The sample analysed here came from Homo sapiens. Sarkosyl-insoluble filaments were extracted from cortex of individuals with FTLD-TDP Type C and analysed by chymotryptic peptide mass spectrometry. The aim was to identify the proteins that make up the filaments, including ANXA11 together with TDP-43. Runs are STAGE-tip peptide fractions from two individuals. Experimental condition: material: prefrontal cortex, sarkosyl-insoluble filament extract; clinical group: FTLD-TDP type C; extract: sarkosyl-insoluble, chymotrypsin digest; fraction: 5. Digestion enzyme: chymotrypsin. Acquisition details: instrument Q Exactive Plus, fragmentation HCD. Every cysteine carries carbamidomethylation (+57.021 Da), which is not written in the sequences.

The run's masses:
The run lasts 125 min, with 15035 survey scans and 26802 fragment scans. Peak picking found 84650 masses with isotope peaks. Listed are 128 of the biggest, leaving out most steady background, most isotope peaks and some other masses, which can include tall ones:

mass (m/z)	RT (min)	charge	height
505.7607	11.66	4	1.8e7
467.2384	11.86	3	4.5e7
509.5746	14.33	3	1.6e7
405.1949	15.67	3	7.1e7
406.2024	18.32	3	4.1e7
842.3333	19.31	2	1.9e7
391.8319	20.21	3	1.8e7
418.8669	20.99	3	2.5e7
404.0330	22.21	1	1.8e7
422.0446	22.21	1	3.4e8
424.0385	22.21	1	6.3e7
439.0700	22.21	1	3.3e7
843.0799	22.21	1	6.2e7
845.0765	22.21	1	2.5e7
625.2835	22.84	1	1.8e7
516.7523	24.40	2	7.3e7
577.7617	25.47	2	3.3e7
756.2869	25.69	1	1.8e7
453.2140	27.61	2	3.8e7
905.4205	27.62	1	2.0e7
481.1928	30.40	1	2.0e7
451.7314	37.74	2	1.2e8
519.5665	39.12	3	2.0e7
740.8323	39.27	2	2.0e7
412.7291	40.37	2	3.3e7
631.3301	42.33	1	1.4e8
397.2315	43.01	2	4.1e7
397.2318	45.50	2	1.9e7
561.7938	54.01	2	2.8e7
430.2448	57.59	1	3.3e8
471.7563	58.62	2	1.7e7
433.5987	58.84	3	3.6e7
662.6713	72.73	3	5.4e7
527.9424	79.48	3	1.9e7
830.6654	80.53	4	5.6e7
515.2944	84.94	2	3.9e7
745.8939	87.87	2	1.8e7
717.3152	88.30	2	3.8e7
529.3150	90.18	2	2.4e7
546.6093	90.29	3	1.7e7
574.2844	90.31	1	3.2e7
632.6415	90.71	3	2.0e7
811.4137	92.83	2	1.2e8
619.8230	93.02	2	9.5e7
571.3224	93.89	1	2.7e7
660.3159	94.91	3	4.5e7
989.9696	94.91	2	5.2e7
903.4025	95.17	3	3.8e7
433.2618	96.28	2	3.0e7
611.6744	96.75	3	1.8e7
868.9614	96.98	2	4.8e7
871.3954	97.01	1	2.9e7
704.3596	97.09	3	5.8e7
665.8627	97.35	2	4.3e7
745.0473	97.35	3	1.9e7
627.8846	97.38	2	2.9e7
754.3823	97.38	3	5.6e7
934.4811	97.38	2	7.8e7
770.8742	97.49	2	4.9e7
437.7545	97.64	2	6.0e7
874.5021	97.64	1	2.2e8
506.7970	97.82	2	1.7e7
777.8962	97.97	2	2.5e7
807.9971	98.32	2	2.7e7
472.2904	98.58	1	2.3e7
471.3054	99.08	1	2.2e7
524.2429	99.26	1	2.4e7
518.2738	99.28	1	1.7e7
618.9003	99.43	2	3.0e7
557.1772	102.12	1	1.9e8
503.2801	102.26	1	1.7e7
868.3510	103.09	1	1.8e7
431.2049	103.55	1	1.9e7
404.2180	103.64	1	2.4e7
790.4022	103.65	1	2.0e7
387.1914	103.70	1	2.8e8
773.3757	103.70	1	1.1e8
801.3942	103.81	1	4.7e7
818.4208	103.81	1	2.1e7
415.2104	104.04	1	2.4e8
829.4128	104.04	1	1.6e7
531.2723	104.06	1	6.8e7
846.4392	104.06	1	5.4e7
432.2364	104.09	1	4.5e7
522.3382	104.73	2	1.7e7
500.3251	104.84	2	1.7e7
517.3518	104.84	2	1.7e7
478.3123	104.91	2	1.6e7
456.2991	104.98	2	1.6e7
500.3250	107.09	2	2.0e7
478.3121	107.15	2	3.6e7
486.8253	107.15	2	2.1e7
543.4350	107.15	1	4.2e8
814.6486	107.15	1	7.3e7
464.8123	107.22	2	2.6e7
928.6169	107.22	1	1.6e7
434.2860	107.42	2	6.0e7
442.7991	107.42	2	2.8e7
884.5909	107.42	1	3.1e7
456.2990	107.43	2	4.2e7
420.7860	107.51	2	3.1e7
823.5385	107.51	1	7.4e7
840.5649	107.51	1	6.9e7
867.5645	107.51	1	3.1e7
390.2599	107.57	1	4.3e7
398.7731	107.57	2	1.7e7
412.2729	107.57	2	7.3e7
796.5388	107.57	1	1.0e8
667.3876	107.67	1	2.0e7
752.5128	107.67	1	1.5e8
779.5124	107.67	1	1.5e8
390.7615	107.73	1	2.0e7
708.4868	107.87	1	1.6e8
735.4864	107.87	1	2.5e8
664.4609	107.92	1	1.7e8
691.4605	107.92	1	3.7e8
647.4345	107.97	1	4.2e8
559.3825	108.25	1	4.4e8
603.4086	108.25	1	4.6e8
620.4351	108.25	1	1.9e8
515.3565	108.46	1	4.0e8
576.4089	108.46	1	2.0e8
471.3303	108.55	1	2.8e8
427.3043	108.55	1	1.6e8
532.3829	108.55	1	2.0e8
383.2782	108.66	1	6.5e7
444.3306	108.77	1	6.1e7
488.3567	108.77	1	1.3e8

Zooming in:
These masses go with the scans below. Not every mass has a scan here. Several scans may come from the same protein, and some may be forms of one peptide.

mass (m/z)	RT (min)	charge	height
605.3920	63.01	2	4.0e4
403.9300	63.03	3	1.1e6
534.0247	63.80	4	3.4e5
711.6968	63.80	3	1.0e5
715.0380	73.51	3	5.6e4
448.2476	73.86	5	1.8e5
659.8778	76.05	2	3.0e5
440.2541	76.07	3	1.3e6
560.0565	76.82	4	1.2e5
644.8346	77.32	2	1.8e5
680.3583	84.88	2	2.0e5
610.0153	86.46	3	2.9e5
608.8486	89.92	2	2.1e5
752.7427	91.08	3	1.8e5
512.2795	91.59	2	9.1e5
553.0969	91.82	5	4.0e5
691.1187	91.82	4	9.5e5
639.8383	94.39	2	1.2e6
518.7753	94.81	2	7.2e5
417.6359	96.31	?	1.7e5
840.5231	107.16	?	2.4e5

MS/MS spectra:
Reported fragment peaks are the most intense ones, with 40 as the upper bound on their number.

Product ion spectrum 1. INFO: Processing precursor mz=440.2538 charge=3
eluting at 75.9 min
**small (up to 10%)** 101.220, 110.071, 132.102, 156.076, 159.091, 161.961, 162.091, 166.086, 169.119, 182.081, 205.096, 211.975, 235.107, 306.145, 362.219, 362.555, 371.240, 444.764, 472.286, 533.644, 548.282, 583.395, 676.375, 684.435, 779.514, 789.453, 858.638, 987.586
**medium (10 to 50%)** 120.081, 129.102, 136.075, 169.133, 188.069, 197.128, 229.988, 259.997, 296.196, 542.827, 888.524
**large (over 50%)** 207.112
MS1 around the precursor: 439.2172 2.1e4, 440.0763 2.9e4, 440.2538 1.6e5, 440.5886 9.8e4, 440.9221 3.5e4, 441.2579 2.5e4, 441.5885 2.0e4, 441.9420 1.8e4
Peak assignments: 120.081 -> imm(F), 159.091 -> imm(W), 169.133 -> PV-CO internal, 197.128 -> PV internal, 205.096 -> y1, 207.112 -> a2, 235.107 -> b2, 296.196 -> PVV internal, 306.145 -> y2, 362.219 -> y9+++, 371.240 -> KNK internal, 444.764 -> y7++, 472.286 -> KNKT internal, 542.827 -> y9++, 548.282 -> y4, 676.375 -> y5, 789.453 -> y6, 888.524 -> y7, 987.586 -> y8
Best candidate: SFPVVIKNKTW (near certain)
From: Malate dehydrogenase, cytoplasmic (MDH1, P40925)

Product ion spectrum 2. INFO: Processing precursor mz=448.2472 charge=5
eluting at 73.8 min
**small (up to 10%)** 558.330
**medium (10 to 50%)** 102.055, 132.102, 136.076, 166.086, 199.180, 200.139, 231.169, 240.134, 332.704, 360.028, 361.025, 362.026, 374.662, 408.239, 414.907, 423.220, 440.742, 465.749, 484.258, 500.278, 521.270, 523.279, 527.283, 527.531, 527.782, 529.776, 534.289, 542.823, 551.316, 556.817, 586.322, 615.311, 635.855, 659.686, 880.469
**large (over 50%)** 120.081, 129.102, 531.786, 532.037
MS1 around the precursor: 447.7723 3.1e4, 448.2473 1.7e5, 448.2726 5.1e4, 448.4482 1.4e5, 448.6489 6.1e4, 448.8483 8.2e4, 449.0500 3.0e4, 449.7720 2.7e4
Peak assignments: 102.055 -> imm(E), 120.081 -> imm(F), 166.086 -> y1, 332.704 -> y5++, 408.239 -> b7++, 423.220 -> y3, 440.742 -> y7++, 484.258 -> y8++, 534.289 -> y4-NH3, 551.316 -> y4, 586.322 -> b10++, 635.855 -> b11++, 880.469 -> y7
Best candidate: ISRSKDKLDQVSSEIKEKF (very likely)
From: Very-long-chain 3-oxoacyl-CoA reductase (HSD17B12, Q53GQ0)

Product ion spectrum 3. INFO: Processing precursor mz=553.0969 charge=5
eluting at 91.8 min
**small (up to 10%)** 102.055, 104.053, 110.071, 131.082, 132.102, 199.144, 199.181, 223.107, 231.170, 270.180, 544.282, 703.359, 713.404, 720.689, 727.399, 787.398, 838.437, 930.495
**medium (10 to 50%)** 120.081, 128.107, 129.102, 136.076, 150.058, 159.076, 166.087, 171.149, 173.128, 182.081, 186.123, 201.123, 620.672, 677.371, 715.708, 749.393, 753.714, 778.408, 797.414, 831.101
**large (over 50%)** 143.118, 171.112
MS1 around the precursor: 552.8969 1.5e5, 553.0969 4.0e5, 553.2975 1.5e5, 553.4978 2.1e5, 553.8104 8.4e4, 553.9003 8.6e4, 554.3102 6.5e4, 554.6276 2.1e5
Peak assignments: 102.055 -> imm(E), 104.053 -> imm(M), 110.071 -> imm(H), 131.082 -> TG-CO internal, 132.102 -> y1, 136.076 -> imm(Y), 143.118 -> a2, 159.076 -> TG internal, 171.112 -> b2, 171.149 -> VV-CO internal, 173.128 -> VT-CO internal, 186.123 -> GK internal, 199.144 -> VV internal, 201.123 -> VT internal, 231.170 -> y2, 270.180 -> b3, 620.672 -> y17+++, 677.371 -> y12++, 715.708 -> y20+++, 749.393 -> y21+++, 778.408 -> y22+++, 797.414 -> y23+++, 831.101 -> y24+++, 930.495 -> y17++
Best candidate: AVVTGSTDGIGKSYAEELAKHGMKVVL via the M+1 peak (very likely)
From: Very-long-chain 3-oxoacyl-CoA reductase (HSD17B12, Q53GQ0)

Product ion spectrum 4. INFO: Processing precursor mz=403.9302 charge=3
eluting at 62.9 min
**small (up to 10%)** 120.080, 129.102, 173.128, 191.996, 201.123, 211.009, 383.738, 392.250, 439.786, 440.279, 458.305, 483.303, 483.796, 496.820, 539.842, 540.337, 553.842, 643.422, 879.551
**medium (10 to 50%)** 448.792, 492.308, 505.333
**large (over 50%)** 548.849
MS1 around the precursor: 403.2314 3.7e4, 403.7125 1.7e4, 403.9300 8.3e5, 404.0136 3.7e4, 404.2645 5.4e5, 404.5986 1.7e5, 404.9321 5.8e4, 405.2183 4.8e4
Peak assignments: 173.128 -> a2, 201.123 -> b2, 440.279 -> y8-NH3++, 448.792 -> y8++, 458.305 -> y4, 496.820 -> y9-NH3++, 505.333 -> y9++, 539.842 -> b10++, 540.337 -> y10-NH3++, 548.849 -> y10++, 643.422 -> y6, 879.551 -> y8-NH3
Best candidate: ISLPRGKGIRL (near certain)
From: Small ribosomal subunit protein eS4, X isoform (RPS4X, P62701) (or a close relative)

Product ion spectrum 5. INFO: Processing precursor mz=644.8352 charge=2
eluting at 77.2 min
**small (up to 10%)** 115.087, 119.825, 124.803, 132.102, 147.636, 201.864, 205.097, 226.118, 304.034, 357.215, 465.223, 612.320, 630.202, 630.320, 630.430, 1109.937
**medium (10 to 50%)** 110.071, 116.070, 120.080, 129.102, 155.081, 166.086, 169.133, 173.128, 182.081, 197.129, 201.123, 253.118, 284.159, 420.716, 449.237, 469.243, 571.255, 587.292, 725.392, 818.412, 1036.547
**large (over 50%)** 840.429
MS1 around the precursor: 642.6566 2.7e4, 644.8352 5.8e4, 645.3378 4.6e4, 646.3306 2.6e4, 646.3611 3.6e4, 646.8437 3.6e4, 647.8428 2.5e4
Peak assignments: 120.080 -> imm(F), 166.086 -> y1, 169.133 -> PV-CO internal, 197.129 -> PV internal, 253.118 -> y2, 284.159 -> PVS internal, 420.716 -> b10++, 449.237 -> y4, 469.243 -> b11++, 612.320 -> b8, 725.392 -> b9, 840.429 -> b10, 1036.547 -> b12
Best candidate: GAGRAGAALDPVSF (very likely)
From: Synaptogyrin-3 (SYNGR3, O43761)

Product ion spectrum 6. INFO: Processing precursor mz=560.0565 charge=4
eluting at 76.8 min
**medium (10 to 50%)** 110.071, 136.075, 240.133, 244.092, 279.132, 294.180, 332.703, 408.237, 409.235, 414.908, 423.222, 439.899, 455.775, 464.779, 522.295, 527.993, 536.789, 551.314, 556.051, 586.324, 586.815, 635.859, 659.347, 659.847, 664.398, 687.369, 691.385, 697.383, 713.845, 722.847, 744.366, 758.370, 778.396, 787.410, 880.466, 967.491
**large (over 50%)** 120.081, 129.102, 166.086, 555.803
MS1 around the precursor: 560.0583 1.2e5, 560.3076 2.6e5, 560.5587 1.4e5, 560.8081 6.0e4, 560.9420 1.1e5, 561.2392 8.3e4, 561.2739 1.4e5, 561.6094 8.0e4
Same neutral mass as scan 2, at another charge, but 3 min later. Recurring here: that scan's b7++, b10++, b11++, y1, y3, y4, y5++ and y7.
Peak assignments: 120.081 -> imm(F), 166.086 -> y1, 244.092 -> DQ internal, 294.180 -> y2, 332.703 -> y5++, 408.237 -> b7++, 423.222 -> y3, 455.775 -> b8-H2O++, 464.779 -> b8++, 522.295 -> b9++, 551.314 -> y4, 555.803 -> precursor-NH3++++, 556.051 -> precursor-NH3++++ isotope, 586.324 -> b10++, 635.859 -> b11++, 664.398 -> y5, 687.369 -> b6, 691.385 -> b18+++, 778.396 -> b14-H2O++, 787.410 -> b14++, 880.466 -> y7, 967.491 -> y8
Best candidate: ISRSKDKLDQVSSEIKEKF (near certain)
From: Very-long-chain 3-oxoacyl-CoA reductase (HSD17B12, Q53GQ0)

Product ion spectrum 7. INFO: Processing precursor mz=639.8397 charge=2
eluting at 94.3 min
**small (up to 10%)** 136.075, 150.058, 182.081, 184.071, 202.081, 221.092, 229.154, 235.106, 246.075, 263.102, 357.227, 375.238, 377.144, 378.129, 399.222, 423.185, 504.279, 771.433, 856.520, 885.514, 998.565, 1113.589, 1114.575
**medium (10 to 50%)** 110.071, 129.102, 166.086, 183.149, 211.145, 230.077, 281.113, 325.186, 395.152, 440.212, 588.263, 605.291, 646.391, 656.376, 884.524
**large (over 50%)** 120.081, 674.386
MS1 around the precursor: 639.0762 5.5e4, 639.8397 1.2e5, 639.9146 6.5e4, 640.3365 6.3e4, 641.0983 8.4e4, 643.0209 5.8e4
Peak assignments: 120.081 -> imm(F), 166.086 -> y1, 183.149 -> LP-CO internal, 202.081 -> ND-CO internal, 211.145 -> LP internal, 230.077 -> ND internal, 263.102 -> y2-H2O, 281.113 -> y2, 325.186 -> PIN internal, 357.227 -> b3-H2O, 375.238 -> b3, 377.144 -> y3-H2O, 378.129 -> y3-NH3, 395.152 -> y3, 399.222 -> VEGL internal, 440.212 -> PIND internal, 504.279 -> b4, 588.263 -> y5-NH3, 605.291 -> y5, 646.391 -> a6, 656.376 -> b6-H2O, 674.386 -> b6, 771.433 -> b7, 884.524 -> b8, 998.565 -> b9, 1113.589 -> b10
Best candidate: KFVEGLPINDF (near certain)
From: Malate dehydrogenase, cytoplasmic (MDH1, P40925)

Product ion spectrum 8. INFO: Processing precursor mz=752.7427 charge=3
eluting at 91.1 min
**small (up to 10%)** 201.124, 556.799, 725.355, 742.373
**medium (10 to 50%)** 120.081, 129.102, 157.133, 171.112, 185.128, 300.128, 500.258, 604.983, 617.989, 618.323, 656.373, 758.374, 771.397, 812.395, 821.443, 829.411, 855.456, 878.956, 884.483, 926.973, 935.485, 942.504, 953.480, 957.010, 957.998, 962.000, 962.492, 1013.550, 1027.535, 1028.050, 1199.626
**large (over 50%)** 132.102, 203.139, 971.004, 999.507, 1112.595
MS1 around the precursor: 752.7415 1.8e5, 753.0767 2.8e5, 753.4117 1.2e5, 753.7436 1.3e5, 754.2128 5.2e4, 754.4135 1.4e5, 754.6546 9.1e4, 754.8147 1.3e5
Peak assignments: 132.102 -> y1, 171.112 -> b2, 185.128 -> y2-H2O, 201.124 -> SL internal, 203.139 -> y2, 300.128 -> NGGA internal, 500.258 -> b9++, 556.799 -> b10++, 656.373 -> b6, 771.397 -> b7, 821.443 -> b15++, 884.483 -> b8, 926.973 -> b18-NH3++, 935.485 -> b18++, 962.000 -> b19-H2O++, 962.492 -> b19-NH3++, 971.004 -> b19++, 999.507 -> b9, 1112.595 -> b10, 1199.626 -> b11
Best candidate: AVERSLDLDISKTNVNGGAIAL (near certain)
From: 3-ketoacyl-CoA thiolase, mitochondrial (ACAA2, P42765)

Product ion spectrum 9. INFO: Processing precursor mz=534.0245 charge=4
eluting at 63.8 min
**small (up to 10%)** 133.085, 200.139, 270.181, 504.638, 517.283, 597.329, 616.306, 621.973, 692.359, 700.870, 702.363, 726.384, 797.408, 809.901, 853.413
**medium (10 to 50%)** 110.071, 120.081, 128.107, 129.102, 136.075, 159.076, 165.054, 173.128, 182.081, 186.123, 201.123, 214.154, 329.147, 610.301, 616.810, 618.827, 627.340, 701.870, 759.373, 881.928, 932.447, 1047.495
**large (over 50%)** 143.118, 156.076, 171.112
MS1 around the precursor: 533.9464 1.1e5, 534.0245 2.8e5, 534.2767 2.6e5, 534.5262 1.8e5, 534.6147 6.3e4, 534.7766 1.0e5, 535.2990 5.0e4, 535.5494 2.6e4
Peak assignments: 110.071 -> imm(H), 136.075 -> imm(Y), 143.118 -> a2, 156.076 -> y1, 159.076 -> TG internal, 171.112 -> b2, 173.128 -> VT-CO internal, 186.123 -> GK internal, 200.139 -> AK internal, 201.123 -> VT internal, 270.181 -> b3, 597.329 -> y5, 616.810 -> y11++, 621.973 -> y18+++, 701.870 -> y13++, 726.384 -> y6, 759.373 -> y14++, 797.408 -> y7, 809.901 -> y15++, 853.413 -> y16++, 881.928 -> y17++, 932.447 -> y18++, 1047.495 -> y9
Best candidate: AVVTGSTDGIGKSYAEELAKH (near certain)
From: Very-long-chain 3-oxoacyl-CoA reductase (HSD17B12, Q53GQ0)

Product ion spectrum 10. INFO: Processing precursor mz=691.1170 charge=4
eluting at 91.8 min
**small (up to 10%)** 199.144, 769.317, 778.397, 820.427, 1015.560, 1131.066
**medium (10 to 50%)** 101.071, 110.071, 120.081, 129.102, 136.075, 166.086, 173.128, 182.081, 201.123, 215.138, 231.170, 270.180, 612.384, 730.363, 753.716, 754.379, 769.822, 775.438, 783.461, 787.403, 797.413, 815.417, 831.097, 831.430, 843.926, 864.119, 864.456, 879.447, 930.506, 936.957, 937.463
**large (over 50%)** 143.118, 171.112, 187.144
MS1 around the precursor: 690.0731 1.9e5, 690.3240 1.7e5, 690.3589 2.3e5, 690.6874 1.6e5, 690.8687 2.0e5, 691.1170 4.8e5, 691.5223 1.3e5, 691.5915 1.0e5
Peak assignments: 110.071 -> imm(H), 136.075 -> imm(Y), 143.118 -> a2, 171.112 -> b2, 231.170 -> y2, 270.180 -> b3, 778.397 -> y22+++, 783.461 -> y7, 797.413 -> y23+++, 831.097 -> y24+++, 831.430 -> y24+++ isotope, 864.119 -> y25+++, 864.456 -> y25+++ isotope, 930.506 -> y17++, 1015.560 -> y19++
Best candidate: AVVTGSTDGIGKSYAEELAKHGMKVVL via the M+1 peak (very likely)
From: Very-long-chain 3-oxoacyl-CoA reductase (HSD17B12, Q53GQ0)

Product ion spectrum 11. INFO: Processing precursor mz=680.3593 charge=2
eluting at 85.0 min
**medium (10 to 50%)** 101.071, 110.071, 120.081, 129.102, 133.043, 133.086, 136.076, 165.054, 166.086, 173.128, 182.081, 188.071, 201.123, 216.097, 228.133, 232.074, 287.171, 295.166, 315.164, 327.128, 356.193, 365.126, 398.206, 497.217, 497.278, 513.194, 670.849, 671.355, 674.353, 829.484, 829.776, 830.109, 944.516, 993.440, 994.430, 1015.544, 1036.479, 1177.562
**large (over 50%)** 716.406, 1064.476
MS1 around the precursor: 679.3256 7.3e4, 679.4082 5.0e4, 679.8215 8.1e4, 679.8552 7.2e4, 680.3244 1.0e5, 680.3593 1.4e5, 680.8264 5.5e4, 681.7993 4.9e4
Peak assignments: 101.071 -> a1, 120.081 -> imm(F), 166.086 -> y1, 216.097 -> b2, 327.128 -> b3-NH3, 513.194 -> b5-NH3, 670.849 -> precursor-H2O++, 671.355 -> precursor-H2O++ isotope, 716.406 -> y6, 829.484 -> y7, 944.516 -> y8, 1015.544 -> y9
Best candidate: QSQADIPIRSPF via the M+1 peak (near certain)
From: Zinc finger protein 638 (ZNF638, Q14966)

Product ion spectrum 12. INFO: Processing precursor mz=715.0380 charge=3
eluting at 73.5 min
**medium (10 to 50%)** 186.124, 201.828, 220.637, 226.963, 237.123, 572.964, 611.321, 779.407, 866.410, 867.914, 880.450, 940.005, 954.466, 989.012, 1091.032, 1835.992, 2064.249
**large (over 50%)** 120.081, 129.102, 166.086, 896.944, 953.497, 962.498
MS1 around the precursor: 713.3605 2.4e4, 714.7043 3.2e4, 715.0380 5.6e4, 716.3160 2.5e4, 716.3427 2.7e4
Peak assignments: 120.081 -> imm(F), 166.086 -> y1, 237.123 -> y2, 611.321 -> b6, 779.407 -> b8, 880.450 -> b9, 896.944 -> b19++, 953.497 -> b20++, 962.498 -> y10, 989.012 -> b21++
Best candidate: QRTAPGPATTQAGDAARAAIAF via the M+1 peak (very likely)
From: Synaptogyrin-3 (SYNGR3, O43761)

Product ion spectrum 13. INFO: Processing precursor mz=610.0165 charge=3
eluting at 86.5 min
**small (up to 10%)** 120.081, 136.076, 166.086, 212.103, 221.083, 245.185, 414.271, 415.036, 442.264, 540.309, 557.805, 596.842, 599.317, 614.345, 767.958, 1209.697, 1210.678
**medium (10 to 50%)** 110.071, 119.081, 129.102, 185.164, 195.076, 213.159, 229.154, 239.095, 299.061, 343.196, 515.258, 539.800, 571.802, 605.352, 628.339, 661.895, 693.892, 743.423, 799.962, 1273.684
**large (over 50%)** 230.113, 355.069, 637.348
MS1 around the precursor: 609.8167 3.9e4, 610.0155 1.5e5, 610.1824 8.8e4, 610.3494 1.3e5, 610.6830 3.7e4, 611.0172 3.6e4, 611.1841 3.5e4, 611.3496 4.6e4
Peak assignments: 212.103 -> b2-H2O, 230.113 -> b2, 245.185 -> y2, 343.196 -> b3, 414.271 -> a4, 442.264 -> b4, 605.352 -> y12-CH4SO++, 628.339 -> y12-H2O++, 637.348 -> y12++, 693.892 -> y13++, 743.423 -> y14++, 799.962 -> y15++, 1209.697 -> y12-CH4SO, 1273.684 -> y12
Best candidate: TQLVLPGM[Oxidation]VERSKGAIL (very likely)
From: Very-long-chain 3-oxoacyl-CoA reductase (HSD17B12, Q53GQ0)

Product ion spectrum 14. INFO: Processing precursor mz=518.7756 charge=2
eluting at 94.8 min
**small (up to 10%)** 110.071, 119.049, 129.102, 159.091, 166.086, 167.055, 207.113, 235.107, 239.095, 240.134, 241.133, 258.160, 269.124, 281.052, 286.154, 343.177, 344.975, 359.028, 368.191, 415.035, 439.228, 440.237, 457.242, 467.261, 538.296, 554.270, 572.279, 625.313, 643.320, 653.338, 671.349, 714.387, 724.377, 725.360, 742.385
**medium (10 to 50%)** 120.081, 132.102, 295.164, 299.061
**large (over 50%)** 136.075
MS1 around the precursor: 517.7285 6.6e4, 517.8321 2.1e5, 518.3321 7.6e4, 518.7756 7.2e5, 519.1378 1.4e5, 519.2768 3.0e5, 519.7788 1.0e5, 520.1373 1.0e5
Peak assignments: 132.102 -> y1, 136.075 -> imm(Y), 159.091 -> imm(W), 207.113 -> AY-CO internal, 235.107 -> AY internal, 258.160 -> a2, 286.154 -> b2, 295.164 -> y2, 343.177 -> b3, 554.270 -> b6-H2O, 572.279 -> b6, 653.338 -> b7-H2O, 671.349 -> b7, 714.387 -> a8, 724.377 -> b8-H2O, 742.385 -> b8
Best candidate: WVGAGTVAYL (near certain)
From: Very-long-chain 3-oxoacyl-CoA reductase (HSD17B12, Q53GQ0)

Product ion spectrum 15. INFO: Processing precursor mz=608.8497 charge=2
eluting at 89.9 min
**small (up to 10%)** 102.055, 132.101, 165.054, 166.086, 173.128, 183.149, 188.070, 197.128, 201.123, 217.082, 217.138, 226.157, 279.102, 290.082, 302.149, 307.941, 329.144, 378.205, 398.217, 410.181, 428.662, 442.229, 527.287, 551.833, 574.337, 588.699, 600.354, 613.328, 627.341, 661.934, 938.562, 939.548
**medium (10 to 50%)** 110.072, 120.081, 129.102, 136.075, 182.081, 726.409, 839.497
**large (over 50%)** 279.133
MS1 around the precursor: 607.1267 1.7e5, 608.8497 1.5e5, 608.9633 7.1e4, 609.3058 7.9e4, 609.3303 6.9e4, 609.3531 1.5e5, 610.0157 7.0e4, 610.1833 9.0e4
Peak assignments: 136.075 -> imm(Y), 182.081 -> y1, 197.128 -> VP internal, 279.133 -> y2, 329.144 -> VND internal, 378.205 -> y3, 442.229 -> NDVL internal, 613.328 -> b6, 726.409 -> b7, 839.497 -> b8, 938.562 -> b9
Best candidate: GKVNDVLIVPY (near certain)
From: Zinc finger protein 638 (ZNF638, Q14966)

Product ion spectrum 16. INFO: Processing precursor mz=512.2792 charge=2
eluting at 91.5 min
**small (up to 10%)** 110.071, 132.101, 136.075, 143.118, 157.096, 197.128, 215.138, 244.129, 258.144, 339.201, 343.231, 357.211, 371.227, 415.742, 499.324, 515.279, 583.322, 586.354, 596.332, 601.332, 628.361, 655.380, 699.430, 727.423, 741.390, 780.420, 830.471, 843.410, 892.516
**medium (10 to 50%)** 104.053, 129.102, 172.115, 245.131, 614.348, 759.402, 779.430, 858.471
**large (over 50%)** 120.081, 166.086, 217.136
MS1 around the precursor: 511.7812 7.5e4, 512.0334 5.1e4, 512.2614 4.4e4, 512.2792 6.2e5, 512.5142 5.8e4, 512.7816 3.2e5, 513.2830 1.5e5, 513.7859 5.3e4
Peak assignments: 104.053 -> imm(M), 120.081 -> imm(F), 129.102 -> GV-CO internal, 157.096 -> GV internal, 166.086 -> y1, 197.128 -> LT-H2O internal, 215.138 -> LT internal, 217.136 -> a2, 244.129 -> DK internal, 245.131 -> b2, 258.144 -> TGV internal, 343.231 -> KLT internal, 357.211 -> LDK internal, 371.227 -> LTGV internal, 583.322 -> b5-H2O, 601.332 -> b5, 741.390 -> b7-H2O, 759.402 -> b7, 779.430 -> y7, 858.471 -> b8, 892.516 -> y8
Best candidate: MLDKLTGVF (near certain)
From: Small ribosomal subunit protein eS4, X isoform (RPS4X, P62701) (or a close relative)

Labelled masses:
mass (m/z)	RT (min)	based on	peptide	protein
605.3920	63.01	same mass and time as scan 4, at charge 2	ISLPRGKGIRL	RPS4X (or a close relative)
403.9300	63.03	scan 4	ISLPRGKGIRL	RPS4X (or a close relative)
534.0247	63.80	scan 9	AVVTGSTDGIGKSYAEELAKH	HSD17B12
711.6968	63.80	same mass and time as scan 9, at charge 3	AVVTGSTDGIGKSYAEELAKH	HSD17B12
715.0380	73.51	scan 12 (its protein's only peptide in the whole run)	QRTAPGPATTQAGDAARAAIAF via the M+1 peak	SYNGR3 (rests on one peptide)
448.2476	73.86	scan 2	ISRSKDKLDQVSSEIKEKF	HSD17B12
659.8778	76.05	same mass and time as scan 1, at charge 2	SFPVVIKNKTW	MDH1
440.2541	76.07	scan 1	SFPVVIKNKTW	MDH1
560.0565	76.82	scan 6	ISRSKDKLDQVSSEIKEKF	HSD17B12
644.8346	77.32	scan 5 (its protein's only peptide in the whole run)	GAGRAGAALDPVSF	SYNGR3 (rests on one peptide)
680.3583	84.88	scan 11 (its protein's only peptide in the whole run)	QSQADIPIRSPF via the M+1 peak	ZNF638 (rests on one peptide)
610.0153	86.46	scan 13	TQLVLPGM[Oxidation]VERSKGAIL	HSD17B12
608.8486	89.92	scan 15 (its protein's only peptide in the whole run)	GKVNDVLIVPY	ZNF638 (rests on one peptide)
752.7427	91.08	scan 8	AVERSLDLDISKTNVNGGAIAL	ACAA2
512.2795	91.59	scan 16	MLDKLTGVF	RPS4X (or a close relative)
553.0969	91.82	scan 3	AVVTGSTDGIGKSYAEELAKHGMKVVL via the M+1 peak	HSD17B12
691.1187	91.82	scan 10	AVVTGSTDGIGKSYAEELAKHGMKVVL via the M+1 peak	HSD17B12
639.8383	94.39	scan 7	KFVEGLPINDF	MDH1
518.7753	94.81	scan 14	WVGAGTVAYL	HSD17B12
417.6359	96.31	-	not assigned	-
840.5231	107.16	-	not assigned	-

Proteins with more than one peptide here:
- Scans 1 and 7: 2 peptides of Malate dehydrogenase, cytoplasmic (MDH1, P40925). These scans cover residues 287-308 of its 334 residues.
- Scans 2, 3, 6, 9, 10, 13 and 14: 5 peptides of Very-long-chain 3-oxoacyl-CoA reductase (HSD17B12, Q53GQ0). These scans cover residues 13-22, 53-98 and 169-185 of its 312 residues.
- Scans 4 and 16: 2 peptides of Small ribosomal subunit protein eS4, X isoform (RPS4X, P62701). These scans cover residues 19-27 and 236-246 of its 263 residues. Each could also come from a close relative.
- Scans 5 and 12: 2 peptides of Synaptogyrin-3 (SYNGR3, O43761). These scans cover residues 7-20 and 131-152 of its 229 residues.
- Scans 11 and 15: 2 peptides of Zinc finger protein 638 (ZNF638, Q14966). These scans cover residues 374-385 and 701-711 of its 1978 residues.